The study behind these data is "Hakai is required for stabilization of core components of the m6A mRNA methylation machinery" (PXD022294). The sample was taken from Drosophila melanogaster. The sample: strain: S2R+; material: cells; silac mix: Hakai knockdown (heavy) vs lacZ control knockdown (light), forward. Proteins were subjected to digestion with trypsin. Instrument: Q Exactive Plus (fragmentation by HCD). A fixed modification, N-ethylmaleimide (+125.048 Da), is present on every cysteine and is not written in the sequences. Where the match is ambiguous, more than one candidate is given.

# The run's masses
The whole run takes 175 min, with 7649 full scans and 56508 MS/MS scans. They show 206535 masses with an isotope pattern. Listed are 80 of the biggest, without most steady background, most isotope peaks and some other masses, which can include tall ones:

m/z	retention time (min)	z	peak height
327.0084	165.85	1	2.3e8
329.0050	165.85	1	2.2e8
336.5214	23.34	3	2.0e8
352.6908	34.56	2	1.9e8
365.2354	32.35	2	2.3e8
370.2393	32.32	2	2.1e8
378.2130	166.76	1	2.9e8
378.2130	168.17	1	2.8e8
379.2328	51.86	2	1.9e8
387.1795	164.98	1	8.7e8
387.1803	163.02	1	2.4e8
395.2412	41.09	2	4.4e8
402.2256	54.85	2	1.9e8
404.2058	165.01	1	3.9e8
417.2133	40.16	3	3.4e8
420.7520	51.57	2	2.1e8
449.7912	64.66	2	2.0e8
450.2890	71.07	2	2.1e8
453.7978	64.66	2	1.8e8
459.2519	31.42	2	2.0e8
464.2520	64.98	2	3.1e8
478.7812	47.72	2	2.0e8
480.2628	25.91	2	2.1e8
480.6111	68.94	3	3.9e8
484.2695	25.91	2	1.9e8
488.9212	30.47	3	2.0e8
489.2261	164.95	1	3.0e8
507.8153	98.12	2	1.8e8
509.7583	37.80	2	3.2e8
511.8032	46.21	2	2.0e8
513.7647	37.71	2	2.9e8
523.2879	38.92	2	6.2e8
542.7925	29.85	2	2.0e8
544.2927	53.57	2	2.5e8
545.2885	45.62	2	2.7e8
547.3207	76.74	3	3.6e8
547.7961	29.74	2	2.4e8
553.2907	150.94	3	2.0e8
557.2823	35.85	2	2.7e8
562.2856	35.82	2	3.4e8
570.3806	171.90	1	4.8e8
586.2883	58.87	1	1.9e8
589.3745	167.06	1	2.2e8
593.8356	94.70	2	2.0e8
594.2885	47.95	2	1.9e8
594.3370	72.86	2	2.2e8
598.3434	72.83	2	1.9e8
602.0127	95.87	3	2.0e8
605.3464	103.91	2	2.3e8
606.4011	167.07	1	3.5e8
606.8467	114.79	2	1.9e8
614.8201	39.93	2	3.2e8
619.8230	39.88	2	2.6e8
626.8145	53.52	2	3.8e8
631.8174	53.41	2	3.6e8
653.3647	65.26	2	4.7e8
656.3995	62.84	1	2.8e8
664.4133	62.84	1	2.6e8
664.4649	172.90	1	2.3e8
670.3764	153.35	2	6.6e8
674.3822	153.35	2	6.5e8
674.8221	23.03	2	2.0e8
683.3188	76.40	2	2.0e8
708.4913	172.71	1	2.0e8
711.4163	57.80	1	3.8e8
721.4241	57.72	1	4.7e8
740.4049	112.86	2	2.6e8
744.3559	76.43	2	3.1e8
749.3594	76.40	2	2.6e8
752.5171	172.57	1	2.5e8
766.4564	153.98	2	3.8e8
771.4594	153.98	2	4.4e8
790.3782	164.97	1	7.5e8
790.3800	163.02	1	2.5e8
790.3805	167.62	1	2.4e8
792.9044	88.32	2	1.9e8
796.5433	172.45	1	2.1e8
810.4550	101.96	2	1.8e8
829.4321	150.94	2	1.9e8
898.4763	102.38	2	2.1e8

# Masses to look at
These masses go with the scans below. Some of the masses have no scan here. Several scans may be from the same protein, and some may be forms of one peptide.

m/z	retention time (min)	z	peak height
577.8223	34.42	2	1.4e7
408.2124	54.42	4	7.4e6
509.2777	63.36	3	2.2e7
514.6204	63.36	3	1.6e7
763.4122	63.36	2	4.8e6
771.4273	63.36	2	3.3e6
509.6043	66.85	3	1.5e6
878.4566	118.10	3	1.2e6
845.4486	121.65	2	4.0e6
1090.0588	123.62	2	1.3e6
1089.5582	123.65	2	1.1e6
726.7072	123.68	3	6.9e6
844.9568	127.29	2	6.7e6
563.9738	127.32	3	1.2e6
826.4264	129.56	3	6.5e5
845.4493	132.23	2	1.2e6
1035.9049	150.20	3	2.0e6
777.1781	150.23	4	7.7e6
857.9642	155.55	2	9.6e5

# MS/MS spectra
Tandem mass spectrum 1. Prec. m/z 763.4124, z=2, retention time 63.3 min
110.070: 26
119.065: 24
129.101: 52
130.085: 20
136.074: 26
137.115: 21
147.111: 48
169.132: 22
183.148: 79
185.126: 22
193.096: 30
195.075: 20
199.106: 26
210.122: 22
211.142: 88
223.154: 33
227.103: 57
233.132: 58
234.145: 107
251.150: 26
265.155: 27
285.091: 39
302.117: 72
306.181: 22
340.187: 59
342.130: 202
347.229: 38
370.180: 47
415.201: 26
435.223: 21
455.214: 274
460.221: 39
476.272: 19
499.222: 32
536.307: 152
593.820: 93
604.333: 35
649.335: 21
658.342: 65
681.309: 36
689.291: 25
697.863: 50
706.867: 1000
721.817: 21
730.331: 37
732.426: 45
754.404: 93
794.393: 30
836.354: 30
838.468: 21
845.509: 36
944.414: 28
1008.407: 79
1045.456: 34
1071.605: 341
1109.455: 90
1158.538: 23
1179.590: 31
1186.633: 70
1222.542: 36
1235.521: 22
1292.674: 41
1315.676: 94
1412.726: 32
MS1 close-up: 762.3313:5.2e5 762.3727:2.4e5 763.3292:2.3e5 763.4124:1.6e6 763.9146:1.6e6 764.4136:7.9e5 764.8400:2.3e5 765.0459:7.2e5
Best candidate: IPEDPELKQELSK - very strong
Protein: Uncharacterized protein, isoform C (Dmel\CG11883, A8DY95)
Assignments:
129.101  y1-18
130.085  y1-17
147.111  y1
183.148  a2
199.106  int PE-28
211.142  b2
227.103  int PE
234.145  y2
340.187  b3
342.130  int PED
347.229  y3
455.214  b4
476.272  y4
536.307  y9(2+)
593.820  y10(2+)
604.333  y5
649.335  y11-18(2+)
658.342  y11(2+)
681.309  b6
697.863  y12-18(2+)
706.867  y12(2+)
732.426  y6
754.404  precursor-18(2+)
794.393  b7
845.509  y7
1071.605  y9
1179.590  b10
1186.633  y10
1292.674  b11
1315.676  y11
1412.726  y12

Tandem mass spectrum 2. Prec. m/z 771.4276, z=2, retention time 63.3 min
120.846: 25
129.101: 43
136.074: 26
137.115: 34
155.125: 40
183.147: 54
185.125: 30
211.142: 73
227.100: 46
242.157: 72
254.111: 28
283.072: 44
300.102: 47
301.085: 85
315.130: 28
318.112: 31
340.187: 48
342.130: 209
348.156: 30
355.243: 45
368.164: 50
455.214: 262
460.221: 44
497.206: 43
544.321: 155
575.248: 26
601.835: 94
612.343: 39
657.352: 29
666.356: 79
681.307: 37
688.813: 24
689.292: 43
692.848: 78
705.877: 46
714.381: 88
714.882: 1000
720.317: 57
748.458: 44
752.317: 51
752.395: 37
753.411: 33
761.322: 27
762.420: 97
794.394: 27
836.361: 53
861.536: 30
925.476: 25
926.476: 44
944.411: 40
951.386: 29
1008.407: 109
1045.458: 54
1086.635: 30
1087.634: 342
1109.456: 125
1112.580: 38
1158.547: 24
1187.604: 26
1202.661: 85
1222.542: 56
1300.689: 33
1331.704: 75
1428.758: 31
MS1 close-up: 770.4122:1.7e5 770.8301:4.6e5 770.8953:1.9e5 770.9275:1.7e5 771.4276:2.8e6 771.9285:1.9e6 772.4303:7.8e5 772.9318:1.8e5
Against scan 1, this peptide measures about 16.03 Da heavier. Recurring here: scan 1's b2, b3, b4, b6 and b7. Shifted by that mass, divided by the ion's charge: scan 1's y6 to 748.458, y7 to 861.536, y9 to 1087.634, y9(2+) to 544.321, y10 to 1202.661.
Best candidate: IPEDPELK[+8.0142]QELSK[+8.0142] - very strong
Protein: Uncharacterized protein, isoform C (Dmel\CG11883, A8DY95)
Assignments:
155.125  y1
183.147  a2
211.142  b2
242.157  y2
340.187  b3
342.130  int PED
355.243  y3
455.214  b4
544.321  y9(2+)
601.835  y10(2+)
612.343  y5
657.352  y11-18(2+)
666.356  y11(2+)
681.307  b6
705.877  y12-18(2+)
714.882  y12(2+)
748.458  y6
762.420  precursor-18(2+)
794.394  b7
861.536  y7
1087.634  y9
1187.604  b10
1202.661  y10
1300.689  b11
1331.704  y11
1428.758  y12

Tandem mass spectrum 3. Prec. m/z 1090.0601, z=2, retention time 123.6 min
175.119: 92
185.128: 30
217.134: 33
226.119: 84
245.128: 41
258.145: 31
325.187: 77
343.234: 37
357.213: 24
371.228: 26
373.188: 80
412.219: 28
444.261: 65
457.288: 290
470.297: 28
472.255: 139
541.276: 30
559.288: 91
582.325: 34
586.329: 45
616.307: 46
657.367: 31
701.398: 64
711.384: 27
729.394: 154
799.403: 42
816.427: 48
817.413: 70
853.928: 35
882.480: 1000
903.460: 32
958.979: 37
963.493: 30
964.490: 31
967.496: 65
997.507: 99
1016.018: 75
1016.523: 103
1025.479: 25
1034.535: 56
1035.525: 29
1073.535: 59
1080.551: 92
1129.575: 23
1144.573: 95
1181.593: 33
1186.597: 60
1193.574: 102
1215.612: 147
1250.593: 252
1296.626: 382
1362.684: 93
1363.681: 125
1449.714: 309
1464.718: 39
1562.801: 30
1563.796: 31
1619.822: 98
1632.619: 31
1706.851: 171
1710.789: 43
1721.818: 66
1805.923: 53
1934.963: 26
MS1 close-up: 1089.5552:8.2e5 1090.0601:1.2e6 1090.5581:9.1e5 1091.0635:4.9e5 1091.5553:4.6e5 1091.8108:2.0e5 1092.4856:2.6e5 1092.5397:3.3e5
Best candidate: FPQVSGISFAFDPQAEPGKR at M+1 - very strong
Protein: Uncharacterized protein, isoform C (Dmel\CG11883, A8DY95)
Assignments:
175.119  y1
217.134  a2
226.119  int PQ
245.128  b2
258.145  int SGI
325.187  int PQV
357.213  int VSGI
373.188  b3
412.219  int PQVS
444.261  a4
457.288  y4
472.255  b4
541.276  b5-18
559.288  b5
582.325  int PQVSGI
586.329  y5
616.307  b6
657.367  y6
701.398  a7
711.384  b7-18
729.394  b7
799.403  b8-17
816.427  b8
853.928  y16(2+)
882.480  y8
903.460  y17(2+)
958.979  y18-17(2+)
963.493  b9
964.490  b9 13C
967.496  y18(2+)
997.507  y9
1016.018  y19(2+)
1016.523  b10-18
1034.535  b10
1080.551  precursor-18(2+)
1144.573  y10
1181.593  b11
1215.612  y11
1296.626  b12
1362.684  y12
1363.681  y12 13C
1449.714  y13
1562.801  y14
1563.796  y14 13C
1619.822  y15
1706.851  y16
1721.818  b16
1805.923  y17

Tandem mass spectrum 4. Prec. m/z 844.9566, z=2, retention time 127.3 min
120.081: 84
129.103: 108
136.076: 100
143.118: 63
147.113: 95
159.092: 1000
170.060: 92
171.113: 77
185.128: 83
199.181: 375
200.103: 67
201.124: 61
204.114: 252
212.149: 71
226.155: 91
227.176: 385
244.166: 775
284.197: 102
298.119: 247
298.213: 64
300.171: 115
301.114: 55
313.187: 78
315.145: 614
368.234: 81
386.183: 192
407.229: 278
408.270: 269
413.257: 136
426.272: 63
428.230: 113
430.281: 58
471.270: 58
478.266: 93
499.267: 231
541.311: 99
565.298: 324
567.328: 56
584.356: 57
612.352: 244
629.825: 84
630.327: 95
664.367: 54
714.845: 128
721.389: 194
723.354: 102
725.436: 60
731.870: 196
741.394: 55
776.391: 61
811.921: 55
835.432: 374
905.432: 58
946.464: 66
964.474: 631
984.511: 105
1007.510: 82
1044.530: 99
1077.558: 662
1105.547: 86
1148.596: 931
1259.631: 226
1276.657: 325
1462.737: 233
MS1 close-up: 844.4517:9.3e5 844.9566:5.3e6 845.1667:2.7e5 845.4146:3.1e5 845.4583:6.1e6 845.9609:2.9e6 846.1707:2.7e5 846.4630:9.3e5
Best candidate: ILWQALENGVSAYPK - very strong
Protein: Uncharacterized protein, isoform C (Dmel\CG11883, A8DY95)
Assignments:
129.103  y1-18
136.076  imm Y
147.113  y1
159.092  imm W
185.128  int AL
199.181  a2
200.103  int QA
226.155  y2-18
227.176  b2
244.166  y2
300.171  int LW
301.114  int ENG
313.187  int QAL
315.145  int WQ
386.183  int WQA
407.229  y3
413.257  b3
428.230  int LWQ
478.266  y4
499.267  int LWQA
541.311  b4
565.298  y5
584.356  a5
612.352  b5
629.825  y12-18(2+)
630.327  y12-18(2+) 13C
664.367  y6
721.389  y7
723.354  y13-17(2+)
725.436  b6
731.870  y13(2+)
835.432  y8
946.464  y9-18
964.474  y9
1077.558  y10
1148.596  y11
1259.631  y12-17
1276.657  y12
1462.737  y13

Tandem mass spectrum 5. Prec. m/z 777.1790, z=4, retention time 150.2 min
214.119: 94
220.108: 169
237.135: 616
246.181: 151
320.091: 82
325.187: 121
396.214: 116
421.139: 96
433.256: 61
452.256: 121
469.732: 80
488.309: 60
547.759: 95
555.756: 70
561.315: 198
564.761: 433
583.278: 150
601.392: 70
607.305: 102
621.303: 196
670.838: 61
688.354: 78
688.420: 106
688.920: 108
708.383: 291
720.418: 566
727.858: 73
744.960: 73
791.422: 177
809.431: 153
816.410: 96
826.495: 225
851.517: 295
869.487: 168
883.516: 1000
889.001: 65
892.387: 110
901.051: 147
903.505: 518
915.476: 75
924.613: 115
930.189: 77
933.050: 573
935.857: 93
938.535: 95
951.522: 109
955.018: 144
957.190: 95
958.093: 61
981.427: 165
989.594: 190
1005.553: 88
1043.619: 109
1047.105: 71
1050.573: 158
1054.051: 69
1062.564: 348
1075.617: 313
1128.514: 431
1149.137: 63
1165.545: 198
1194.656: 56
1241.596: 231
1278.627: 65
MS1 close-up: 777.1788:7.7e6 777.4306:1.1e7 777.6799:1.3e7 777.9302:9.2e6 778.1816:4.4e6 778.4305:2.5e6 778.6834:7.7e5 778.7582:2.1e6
Best candidate: VHPVGAFTM[+15.9949]GDLVNVIPM[+15.9949]RDPLILLEVK - very strong
Protein: Uncharacterized protein, isoform C (Dmel\CG11883, A8DY95)
Assignments:
214.119  int VN
237.135  b2
246.181  y2
320.091  int M[+15.9949]GD
325.187  int PVGA
396.214  b8-18(2+)
421.139  int TM[+15.9949]GD
433.256  b4
469.732  b9-18(2+)
488.309  y4
555.756  b11-18(2+)
561.315  b6
564.761  b11(2+)
601.392  y5
621.303  b12(2+)
670.838  b13(2+)
688.420  y12-64(2+)
688.920  y12-64(2+) 13C
708.383  b7
720.418  y12(2+)
727.858  b14(2+)
791.422  b8-18
809.431  b8
826.495  y14(2+)
851.517  y15-64(2+)
883.516  y15(2+)
901.051  y16-64(2+)
924.613  y8
933.050  y16(2+)
957.190  y26(3+)
989.594  y17(2+)
1043.619  y19-64(2+)
1047.105  y18(2+)
1075.617  y19(2+)
1128.514  b11
1149.137  y20(2+)
1241.596  b12

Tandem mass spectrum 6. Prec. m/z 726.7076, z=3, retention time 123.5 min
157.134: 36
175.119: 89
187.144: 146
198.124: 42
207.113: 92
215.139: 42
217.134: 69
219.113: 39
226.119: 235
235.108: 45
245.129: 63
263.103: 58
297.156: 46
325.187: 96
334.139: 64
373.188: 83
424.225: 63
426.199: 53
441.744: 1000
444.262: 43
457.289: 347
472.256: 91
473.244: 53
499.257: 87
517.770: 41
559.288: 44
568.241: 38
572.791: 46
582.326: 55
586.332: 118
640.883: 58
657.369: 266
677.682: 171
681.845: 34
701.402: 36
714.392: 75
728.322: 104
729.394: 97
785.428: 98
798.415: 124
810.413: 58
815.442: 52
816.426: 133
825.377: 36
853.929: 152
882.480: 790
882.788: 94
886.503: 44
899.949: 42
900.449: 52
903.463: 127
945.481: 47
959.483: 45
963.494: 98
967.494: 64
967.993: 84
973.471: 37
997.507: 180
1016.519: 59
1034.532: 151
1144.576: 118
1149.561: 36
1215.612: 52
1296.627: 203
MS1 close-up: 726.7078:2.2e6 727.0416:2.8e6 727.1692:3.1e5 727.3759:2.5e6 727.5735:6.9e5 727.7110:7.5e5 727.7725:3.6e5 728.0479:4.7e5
Best candidate: FPQVSGISFAFDPQAEPGKR - strong; alternatively PFQVSGISFAFDPQAEPGKR - very weak
The peaks leave doubt about the order of one residue pair.
Protein: Uncharacterized protein, isoform C (Dmel\CG11883, A8DY95)
Assignments (top candidate):
175.119  y1
198.124  int PQ-28
207.113  int SF-28
217.134  a2
219.113  int FA
226.119  int PQ
235.108  int SF
245.129  b2
263.103  int FD
297.156  int PQA
325.187  int PQV
334.139  int AFD
373.188  b3
426.199  int PQAE
441.744  y8(2+)
444.262  a4
457.289  y4
472.256  b4
499.257  y9(2+)
559.288  b5
572.791  y10(2+)
582.326  int PQVSGI
586.332  y5
657.369  y6
677.682  y19(3+)
681.845  y12(2+)
701.402  a7
729.394  b7
785.428  y7
798.415  b8-18
810.413  y15(2+)
816.426  b8
853.929  y16(2+)
882.480  y8
903.463  y17(2+)
945.481  b9-18
963.494  b9
967.494  y18(2+)
967.993  y18(2+) 13C
997.507  y9
1016.519  b10-18
1034.532  b10
1144.576  y10
1215.612  y11
1296.627  b12

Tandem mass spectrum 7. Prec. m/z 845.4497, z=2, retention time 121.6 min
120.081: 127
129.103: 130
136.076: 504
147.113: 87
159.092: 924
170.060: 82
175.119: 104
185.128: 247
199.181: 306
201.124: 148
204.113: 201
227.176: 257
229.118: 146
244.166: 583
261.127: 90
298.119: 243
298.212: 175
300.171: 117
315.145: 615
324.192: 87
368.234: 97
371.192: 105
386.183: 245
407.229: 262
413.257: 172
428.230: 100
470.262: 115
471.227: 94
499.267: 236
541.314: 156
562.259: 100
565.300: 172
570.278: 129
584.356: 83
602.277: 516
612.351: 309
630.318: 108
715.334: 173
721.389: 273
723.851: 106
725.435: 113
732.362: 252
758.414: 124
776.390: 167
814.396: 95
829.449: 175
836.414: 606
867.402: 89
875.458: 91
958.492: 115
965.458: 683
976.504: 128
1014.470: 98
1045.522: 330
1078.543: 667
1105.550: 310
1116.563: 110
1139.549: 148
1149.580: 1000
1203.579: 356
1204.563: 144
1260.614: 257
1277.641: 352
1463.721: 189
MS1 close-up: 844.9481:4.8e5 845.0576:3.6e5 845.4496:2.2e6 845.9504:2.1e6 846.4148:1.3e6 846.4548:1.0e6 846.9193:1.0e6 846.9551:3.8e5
Compared with scan 4, this peptide measures about 0.99 Da heavier. Shared peaks include that scan's b4, b5, b6, y1, y2, y3, y5 and y7. Shifted by that mass: scan 4's y8 to 836.414, y9 to 965.458, y10 to 1078.543, y11 to 1149.580, y12 to 1277.641.
Best candidate: ILWQALEN[+0.9840]GVSAYPK - very strong
Protein: Uncharacterized protein, isoform C (Dmel\CG11883, A8DY95)
Assignments:
129.103  y1-18
136.076  imm Y
147.113  y1
159.092  imm W
185.128  int AL
199.181  a2
227.176  b2
244.166  y2
300.171  int LW
315.145  int WQ
386.183  int WQA
407.229  y3
413.257  b3
428.230  int LWQ
499.267  int LWQA
541.314  b4
565.300  y5
584.356  a5
612.351  b5
630.318  y12-18(2+)
721.389  y7
723.851  y13-17(2+)
725.435  b6
732.362  y13(2+)
836.414  y8
965.458  y9
1078.543  y10
1149.580  y11
1260.614  y12-17
1277.641  y12
1463.721  y13

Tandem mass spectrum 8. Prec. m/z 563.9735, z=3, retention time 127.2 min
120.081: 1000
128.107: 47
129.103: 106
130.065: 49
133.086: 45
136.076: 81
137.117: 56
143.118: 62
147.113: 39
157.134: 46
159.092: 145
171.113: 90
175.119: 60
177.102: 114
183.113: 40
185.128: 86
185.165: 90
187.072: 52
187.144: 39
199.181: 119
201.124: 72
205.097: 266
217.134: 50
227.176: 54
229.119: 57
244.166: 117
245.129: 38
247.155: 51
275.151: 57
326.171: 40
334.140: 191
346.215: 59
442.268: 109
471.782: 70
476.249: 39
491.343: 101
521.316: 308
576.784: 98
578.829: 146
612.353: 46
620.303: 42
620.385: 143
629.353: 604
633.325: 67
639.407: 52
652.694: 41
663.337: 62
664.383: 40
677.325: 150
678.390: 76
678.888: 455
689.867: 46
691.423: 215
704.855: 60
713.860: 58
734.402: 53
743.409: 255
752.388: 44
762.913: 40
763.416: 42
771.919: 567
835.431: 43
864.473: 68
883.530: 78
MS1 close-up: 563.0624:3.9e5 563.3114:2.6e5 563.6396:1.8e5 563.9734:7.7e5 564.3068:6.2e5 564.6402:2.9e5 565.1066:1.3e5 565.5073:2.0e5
Best candidate: ILWQALENGVSAYPK at M+1 - weak
Protein: Uncharacterized protein, isoform C (Dmel\CG11883, A8DY95), if the peptide is right
Assignments:
129.103  y1-18
136.076  imm Y
147.113  y1
159.092  imm W
199.181  a2
227.176  b2
244.166  y2
612.353  b5
835.431  y8

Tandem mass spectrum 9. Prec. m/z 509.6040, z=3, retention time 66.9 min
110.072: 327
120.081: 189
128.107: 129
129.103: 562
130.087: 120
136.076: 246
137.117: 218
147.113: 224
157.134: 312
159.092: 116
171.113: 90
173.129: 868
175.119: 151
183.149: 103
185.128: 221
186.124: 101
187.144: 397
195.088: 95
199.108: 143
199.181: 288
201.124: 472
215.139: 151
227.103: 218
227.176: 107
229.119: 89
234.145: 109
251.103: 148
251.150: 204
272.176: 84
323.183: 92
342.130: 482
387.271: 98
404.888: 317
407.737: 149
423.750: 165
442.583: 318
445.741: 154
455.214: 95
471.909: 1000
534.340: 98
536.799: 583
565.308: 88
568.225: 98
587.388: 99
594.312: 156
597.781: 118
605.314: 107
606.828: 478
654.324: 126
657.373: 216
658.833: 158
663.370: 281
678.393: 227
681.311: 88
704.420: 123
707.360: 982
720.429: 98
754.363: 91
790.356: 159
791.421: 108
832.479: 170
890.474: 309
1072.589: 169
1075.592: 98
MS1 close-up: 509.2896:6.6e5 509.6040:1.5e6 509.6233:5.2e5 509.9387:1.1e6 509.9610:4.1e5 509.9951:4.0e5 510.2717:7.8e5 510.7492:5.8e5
Compared with scan 1, this peptide measures about 0.98 Da heavier. Shared peaks include scan 1's b4, b6, y1 and y2. Moved by the same mass, divided by the ion's charge: that scan's y5 to 605.314, y9 to 1072.589, y9(2+) to 536.799, y10(2+) to 594.312, y11(2+) to 658.833.
Best candidate: IPEDPELKQ[+0.9840]ELSK - strong
Protein: Uncharacterized protein, isoform C (Dmel\CG11883, A8DY95)
Assignments:
129.103  y1-18
130.087  y1-17
147.113  y1
183.149  a2
234.145  y2
342.130  int PED
423.750  y7(2+)
455.214  b4
471.909  y12(3+)
536.799  y9(2+)
568.225  int PEDPE
594.312  y10(2+)
605.314  y5
658.833  y11(2+)
681.311  b6
707.360  y12(2+)
1072.589  y9

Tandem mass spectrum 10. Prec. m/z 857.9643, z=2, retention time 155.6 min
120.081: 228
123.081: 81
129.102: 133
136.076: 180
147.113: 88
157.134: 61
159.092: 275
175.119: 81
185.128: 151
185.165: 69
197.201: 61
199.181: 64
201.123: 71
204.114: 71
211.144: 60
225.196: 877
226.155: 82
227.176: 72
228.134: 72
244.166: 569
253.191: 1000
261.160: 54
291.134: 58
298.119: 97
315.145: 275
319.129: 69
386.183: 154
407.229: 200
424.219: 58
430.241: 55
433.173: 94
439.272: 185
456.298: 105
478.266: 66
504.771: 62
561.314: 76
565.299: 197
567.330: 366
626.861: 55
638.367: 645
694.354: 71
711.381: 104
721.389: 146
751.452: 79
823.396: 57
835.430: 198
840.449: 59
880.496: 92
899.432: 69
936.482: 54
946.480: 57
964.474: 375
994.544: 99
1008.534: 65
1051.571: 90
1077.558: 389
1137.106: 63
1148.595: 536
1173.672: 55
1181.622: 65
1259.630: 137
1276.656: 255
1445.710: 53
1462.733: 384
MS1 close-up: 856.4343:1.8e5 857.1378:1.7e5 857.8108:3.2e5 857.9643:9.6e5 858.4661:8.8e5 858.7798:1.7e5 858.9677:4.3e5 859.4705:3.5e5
Compared with scan 4, this peptide measures about 26.02 Da heavier. The peaks in common include that scan's y5, y7, y8, y9, y10, y11, y12 and y13. Shifted by that mass: that scan's b2 to 253.191, b3 to 439.272, b4 to 567.330, b5 to 638.367, b6 to 751.452.
Best candidate: [+26.0157]-ILWQALENGVSAYPK - strong
Protein: Uncharacterized protein, isoform C (Dmel\CG11883, A8DY95)
Assignments:
129.102  y1-18
136.076  imm Y
147.113  y1
157.134  int AL-28
159.092  imm W
185.128  int AL
225.196  a2
226.155  y2-18
244.166  y2
253.191  b2
315.145  int WQ
386.183  int WQA
407.229  y3
439.272  b3
478.266  y4
565.299  y5
567.330  b4
638.367  b5
721.389  y7
751.452  b6
835.430  y8
880.496  b7
964.474  y9
994.544  b8
1077.558  y10
1148.595  y11
1259.630  y12-17
1276.656  y12
1445.710  y13-17
1462.733  y13

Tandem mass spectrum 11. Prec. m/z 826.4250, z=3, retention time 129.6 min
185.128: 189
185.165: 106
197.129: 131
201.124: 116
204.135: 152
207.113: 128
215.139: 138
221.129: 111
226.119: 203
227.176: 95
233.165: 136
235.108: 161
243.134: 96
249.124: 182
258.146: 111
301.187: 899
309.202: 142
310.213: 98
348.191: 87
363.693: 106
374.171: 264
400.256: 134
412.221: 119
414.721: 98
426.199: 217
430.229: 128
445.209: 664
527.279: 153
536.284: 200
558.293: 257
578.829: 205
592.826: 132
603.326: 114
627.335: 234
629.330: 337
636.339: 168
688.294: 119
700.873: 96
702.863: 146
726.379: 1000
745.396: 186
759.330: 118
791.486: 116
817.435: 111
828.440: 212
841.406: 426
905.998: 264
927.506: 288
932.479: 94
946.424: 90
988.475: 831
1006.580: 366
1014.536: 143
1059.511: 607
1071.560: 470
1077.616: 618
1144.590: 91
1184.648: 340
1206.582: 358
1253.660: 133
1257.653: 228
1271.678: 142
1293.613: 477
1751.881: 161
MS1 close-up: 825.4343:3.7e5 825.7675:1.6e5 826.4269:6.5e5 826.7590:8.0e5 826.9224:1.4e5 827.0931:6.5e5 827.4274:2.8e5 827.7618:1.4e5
Best candidate: LEGRFPQVSGISFAFDPQAEPGK - very strong
Protein: Uncharacterized protein, isoform C (Dmel\CG11883, A8DY95)
Assignments:
201.124  int IS
204.135  y2
207.113  int SF-28
215.139  a2
226.119  int PQ
235.108  int SF
243.134  b2
258.146  int SGI
301.187  y3
348.191  int ISF
363.693  y7(2+)
412.221  y4-18
414.721  b7(2+)
426.199  int PQAE
430.229  y4
527.279  b10-18(2+)
536.284  b10(2+)
592.826  b11(2+)
603.326  b5
627.335  b12-18(2+)
629.330  y6
636.339  b12(2+)
700.873  b13-18(2+)
726.379  y7
745.396  b14(2+)
828.440  b7
841.406  y8
927.506  b8
988.475  y9
1014.536  b9
1059.511  y10
1071.560  b10
1184.648  b11
1206.582  y11
1253.660  b12-18
1271.678  b12
1293.613  y12
1751.881  b16

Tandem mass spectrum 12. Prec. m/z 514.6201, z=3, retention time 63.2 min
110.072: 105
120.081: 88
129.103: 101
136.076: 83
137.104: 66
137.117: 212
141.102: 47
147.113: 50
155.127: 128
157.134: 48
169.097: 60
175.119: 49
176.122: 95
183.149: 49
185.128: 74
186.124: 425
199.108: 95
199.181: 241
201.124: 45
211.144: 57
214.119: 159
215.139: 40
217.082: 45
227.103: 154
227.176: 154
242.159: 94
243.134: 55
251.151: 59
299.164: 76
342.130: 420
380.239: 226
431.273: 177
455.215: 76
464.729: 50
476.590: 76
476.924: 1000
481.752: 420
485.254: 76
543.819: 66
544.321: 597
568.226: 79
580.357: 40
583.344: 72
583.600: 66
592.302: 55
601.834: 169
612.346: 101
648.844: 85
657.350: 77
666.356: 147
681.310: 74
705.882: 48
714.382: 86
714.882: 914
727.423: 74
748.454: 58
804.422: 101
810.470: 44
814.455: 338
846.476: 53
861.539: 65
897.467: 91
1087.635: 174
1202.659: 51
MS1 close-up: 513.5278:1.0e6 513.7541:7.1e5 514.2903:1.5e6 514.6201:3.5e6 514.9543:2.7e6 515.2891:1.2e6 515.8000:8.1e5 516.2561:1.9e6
The same neutral mass as scan 2, in a different charge state and at about the same time. Recurring here: that scan's y6, y7, y9, y9(2+), y10, y10(2+), y11(2+) and y12(2+).
Best candidate: IPEDPELK[+8.0142]QELSK[+8.0142] - very strong
Protein: Uncharacterized protein, isoform C (Dmel\CG11883, A8DY95)
Assignments:
137.117  y1-18
155.127  y1
183.149  a2
211.144  b2
242.159  y2
342.130  int PED
431.273  y7(2+)
455.215  b4
476.924  y12(3+)
544.321  y9(2+)
568.226  int PEDPE
601.834  y10(2+)
612.346  y5
657.350  y11-18(2+)
666.356  y11(2+)
681.310  b6
705.882  y12-18(2+)
714.882  y12(2+)
748.454  y6
861.539  y7
1087.635  y9
1202.659  y10

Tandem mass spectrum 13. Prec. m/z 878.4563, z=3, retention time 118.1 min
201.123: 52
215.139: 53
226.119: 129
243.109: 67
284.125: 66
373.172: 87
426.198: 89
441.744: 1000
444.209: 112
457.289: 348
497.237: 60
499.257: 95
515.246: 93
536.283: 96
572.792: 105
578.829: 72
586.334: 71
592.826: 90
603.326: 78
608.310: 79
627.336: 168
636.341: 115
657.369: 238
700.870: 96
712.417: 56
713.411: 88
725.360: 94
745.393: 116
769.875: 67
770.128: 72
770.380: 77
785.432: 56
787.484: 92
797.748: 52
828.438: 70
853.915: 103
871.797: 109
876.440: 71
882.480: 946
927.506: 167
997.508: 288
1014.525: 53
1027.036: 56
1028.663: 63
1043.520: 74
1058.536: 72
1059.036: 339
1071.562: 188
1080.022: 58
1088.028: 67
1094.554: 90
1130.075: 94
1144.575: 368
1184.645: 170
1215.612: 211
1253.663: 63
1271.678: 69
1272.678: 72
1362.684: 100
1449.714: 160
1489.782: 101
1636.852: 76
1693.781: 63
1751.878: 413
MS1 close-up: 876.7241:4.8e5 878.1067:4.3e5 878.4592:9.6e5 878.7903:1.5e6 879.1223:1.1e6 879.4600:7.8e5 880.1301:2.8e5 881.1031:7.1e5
Against scan 11, this peptide measures about 156.09 Da heavier. Shared peaks include that scan's b10, b10(2+), b11, b11(2+), b12, b12(2+), b14(2+) and b16. Moved by the same mass, divided by the ion's charge: that scan's y3 to 457.289 (y4 here), y4 to 586.334 (y5 here), y6 to 785.432 (y7 here), y7 to 882.480 (y8 here), y7(2+) to 441.744 (y8(2+) here).
Best candidate: LEGRFPQVSGISFAFDPQAEPGKR - very strong
Protein: Uncharacterized protein, isoform C (Dmel\CG11883, A8DY95)
Assignments:
201.123  int IS
215.139  a2
226.119  int PQ
284.125  int EPG
426.198  int PQAE
441.744  y8(2+)
457.289  y4
499.257  y9(2+)
536.283  b10(2+)
572.792  y10(2+)
586.334  y5
592.826  b11(2+)
603.326  b5
608.310  y11(2+)
627.336  b12-18(2+)
636.341  b12(2+)
657.369  y6
700.870  b13-18(2+)
725.360  y13(2+)
745.393  b14(2+)
785.432  y7
797.748  y22(3+)
828.438  b7
876.440  b16(2+)
882.480  y8
927.506  b8
997.508  y9
1071.562  b10
1144.575  y10
1184.645  b11
1215.612  y11
1253.663  b12-18
1271.678  b12
1272.678  b12 13C
1362.684  y12
1449.714  y13
1489.782  b14
1636.852  b15
1751.878  b16

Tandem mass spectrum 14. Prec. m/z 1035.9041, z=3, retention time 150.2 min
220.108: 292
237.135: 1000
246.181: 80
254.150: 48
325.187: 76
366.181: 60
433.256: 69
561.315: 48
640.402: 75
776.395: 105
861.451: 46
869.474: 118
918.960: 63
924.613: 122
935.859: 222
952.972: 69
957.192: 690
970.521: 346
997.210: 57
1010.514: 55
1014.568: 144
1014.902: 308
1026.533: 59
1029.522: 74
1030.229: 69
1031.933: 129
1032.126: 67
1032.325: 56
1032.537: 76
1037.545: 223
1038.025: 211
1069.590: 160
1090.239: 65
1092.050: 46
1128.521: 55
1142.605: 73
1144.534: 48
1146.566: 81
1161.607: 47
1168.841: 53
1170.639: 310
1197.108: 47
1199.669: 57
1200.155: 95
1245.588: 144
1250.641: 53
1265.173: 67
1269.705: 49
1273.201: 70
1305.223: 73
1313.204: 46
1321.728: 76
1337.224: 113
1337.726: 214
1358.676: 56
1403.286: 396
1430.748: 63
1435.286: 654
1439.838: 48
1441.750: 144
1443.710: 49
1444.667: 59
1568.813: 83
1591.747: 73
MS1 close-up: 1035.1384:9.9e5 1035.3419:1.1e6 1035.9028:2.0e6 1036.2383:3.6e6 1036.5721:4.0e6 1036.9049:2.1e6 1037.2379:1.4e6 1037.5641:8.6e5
Same neutral mass as scan 5, at another charge and at about the same time. Shared peaks include scan 5's b2, b4, b6, b11, y2, y8 and y26(3+).
Best candidate: VHPVGAFTM[+15.9949]GDLVNVIPM[+15.9949]RDPLILLEVK - strong
Protein: Uncharacterized protein, isoform C (Dmel\CG11883, A8DY95)
Assignments:
237.135  b2
246.181  y2
254.150  int PVG
325.187  int PVGA
433.256  b4
561.315  b6
924.613  y8
957.192  y26(3+)
1014.568  precursor-64(3+)
1014.902  precursor-64(3+) 13C
1030.229  precursor-17(3+)
1128.521  b11
1199.669  y21(2+)
1273.201  y22(2+)
1305.223  y24-64(2+)
1337.224  y24(2+)
1337.726  y24(2+) 13C
1403.286  y26-64(2+)
1430.748  b26(2+)
1435.286  y26(2+)
1439.838  y12

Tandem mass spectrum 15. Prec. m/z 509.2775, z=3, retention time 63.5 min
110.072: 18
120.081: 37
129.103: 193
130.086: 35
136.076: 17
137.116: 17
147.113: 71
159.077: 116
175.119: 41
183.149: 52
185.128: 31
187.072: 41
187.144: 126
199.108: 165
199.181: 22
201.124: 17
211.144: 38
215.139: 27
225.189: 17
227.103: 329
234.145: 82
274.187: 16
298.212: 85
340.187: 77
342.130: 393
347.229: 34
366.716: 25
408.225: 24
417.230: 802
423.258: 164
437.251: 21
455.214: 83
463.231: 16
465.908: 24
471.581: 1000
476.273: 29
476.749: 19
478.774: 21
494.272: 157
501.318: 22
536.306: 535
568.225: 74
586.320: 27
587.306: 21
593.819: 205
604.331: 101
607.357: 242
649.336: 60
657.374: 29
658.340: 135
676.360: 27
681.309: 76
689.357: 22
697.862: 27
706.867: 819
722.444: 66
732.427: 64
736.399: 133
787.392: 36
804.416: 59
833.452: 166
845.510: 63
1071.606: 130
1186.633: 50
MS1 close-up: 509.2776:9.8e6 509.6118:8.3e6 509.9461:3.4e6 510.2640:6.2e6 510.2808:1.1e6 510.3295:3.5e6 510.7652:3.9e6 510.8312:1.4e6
The same neutral mass as scan 1, at another charge and at about the same time. The peaks in common include that scan's y6, y7, y9, y9(2+), y10, y10(2+), y11(2+) and y12(2+).
Best candidate: IPEDPELKQELSK - very strong
Protein: Uncharacterized protein, isoform C (Dmel\CG11883, A8DY95)
Assignments:
129.103  y1-18
130.086  y1-17
147.113  y1
183.149  a2
211.144  b2
234.145  y2
340.187  b3
342.130  int PED
347.229  y3
366.716  y6(2+)
423.258  y7(2+)
455.214  b4
471.581  y12(3+)
476.273  y4
478.774  y8-18(2+)
536.306  y9(2+)
568.225  int PEDPE
586.320  y5-18
587.306  y5-17
593.819  y10(2+)
604.331  y5
649.336  y11-18(2+)
658.340  y11(2+)
681.309  b6
697.862  y12-18(2+)
706.867  y12(2+)
732.427  y6
845.510  y7
1071.606  y9
1186.633  y10

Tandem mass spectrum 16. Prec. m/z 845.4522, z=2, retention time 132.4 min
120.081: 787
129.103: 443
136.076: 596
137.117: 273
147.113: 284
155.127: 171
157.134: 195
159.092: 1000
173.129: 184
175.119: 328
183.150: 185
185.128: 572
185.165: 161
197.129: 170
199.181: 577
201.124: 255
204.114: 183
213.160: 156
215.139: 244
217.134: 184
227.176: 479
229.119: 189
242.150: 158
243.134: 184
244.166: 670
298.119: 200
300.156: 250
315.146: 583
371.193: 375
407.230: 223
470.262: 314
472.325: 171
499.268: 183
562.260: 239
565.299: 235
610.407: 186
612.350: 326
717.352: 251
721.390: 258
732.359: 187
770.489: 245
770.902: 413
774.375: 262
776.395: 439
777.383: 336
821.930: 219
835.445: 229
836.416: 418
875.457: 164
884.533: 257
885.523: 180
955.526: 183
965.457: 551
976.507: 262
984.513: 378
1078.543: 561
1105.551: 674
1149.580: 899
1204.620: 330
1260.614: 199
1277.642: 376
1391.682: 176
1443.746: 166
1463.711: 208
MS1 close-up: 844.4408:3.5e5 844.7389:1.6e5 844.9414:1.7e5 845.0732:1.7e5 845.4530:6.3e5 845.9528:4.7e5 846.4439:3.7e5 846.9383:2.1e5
Same precursor as scan 7, but 11 min later. The peaks in common include scan 7's y7, y8, y9, y10, y11, y12, y13 and y13(2+).
Best candidate: ILWQALEN[+0.9840]GVSAYPK - very strong
Protein: Uncharacterized protein, isoform C (Dmel\CG11883, A8DY95)
Assignments:
129.103  y1-18
136.076  imm Y
147.113  y1
159.092  imm W
199.181  a2
227.176  b2
244.166  y2
407.230  y3
499.268  int LWQA
565.299  y5
612.350  b5
721.390  y7
732.359  y13(2+)
836.416  y8
965.457  y9
1078.543  y10
1149.580  y11
1260.614  y12-17
1277.642  y12
1463.711  y13

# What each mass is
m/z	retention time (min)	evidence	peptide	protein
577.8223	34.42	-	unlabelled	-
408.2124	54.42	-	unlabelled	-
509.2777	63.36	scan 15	IPEDPELKQELSK	Uncharacterized protein, isoform C (A8DY95)
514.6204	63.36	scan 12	IPEDPELK[+8.0142]QELSK[+8.0142]	Uncharacterized protein, isoform C (A8DY95)
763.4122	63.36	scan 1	IPEDPELKQELSK	Uncharacterized protein, isoform C (A8DY95)
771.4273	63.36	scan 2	IPEDPELK[+8.0142]QELSK[+8.0142]	Uncharacterized protein, isoform C (A8DY95)
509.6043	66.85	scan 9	IPEDPELKQ[+0.9840]ELSK	Uncharacterized protein, isoform C (A8DY95)
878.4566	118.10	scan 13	LEGRFPQVSGISFAFDPQAEPGKR	Uncharacterized protein, isoform C (A8DY95)
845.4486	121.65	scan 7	ILWQALEN[+0.9840]GVSAYPK	Uncharacterized protein, isoform C (A8DY95)
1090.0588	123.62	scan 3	FPQVSGISFAFDPQAEPGKR at M+1	Uncharacterized protein, isoform C (A8DY95)
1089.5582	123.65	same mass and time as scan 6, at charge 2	FPQVSGISFAFDPQAEPGKR	Uncharacterized protein, isoform C (A8DY95)
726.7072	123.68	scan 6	FPQVSGISFAFDPQAEPGKR	Uncharacterized protein, isoform C (A8DY95)
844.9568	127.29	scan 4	ILWQALENGVSAYPK	Uncharacterized protein, isoform C (A8DY95)
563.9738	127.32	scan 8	ILWQALENGVSAYPK at M+1 (only a guess)	Uncharacterized protein, isoform C (A8DY95), if the peptide is right
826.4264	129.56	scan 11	LEGRFPQVSGISFAFDPQAEPGK	Uncharacterized protein, isoform C (A8DY95)
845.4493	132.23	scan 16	ILWQALEN[+0.9840]GVSAYPK	Uncharacterized protein, isoform C (A8DY95)
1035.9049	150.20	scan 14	VHPVGAFTM[+15.9949]GDLVNVIPM[+15.9949]RDPLILLEVK	Uncharacterized protein, isoform C (A8DY95)
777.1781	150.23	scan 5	VHPVGAFTM[+15.9949]GDLVNVIPM[+15.9949]RDPLILLEVK	Uncharacterized protein, isoform C (A8DY95)
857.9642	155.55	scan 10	[+26.0157]-ILWQALENGVSAYPK	Uncharacterized protein, isoform C (A8DY95)

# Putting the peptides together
- Scans 1, 2, 3, 4, 5, 6, 7, 9, 10, 11, 12, 13, 14, 15 and 16: 6 peptides of Uncharacterized protein, isoform C (Dmel\CG11883, A8DY95). These scans cover residues 470-482, 545-572 and 575-613 of its 792 residues. Scan 8 may belong here too.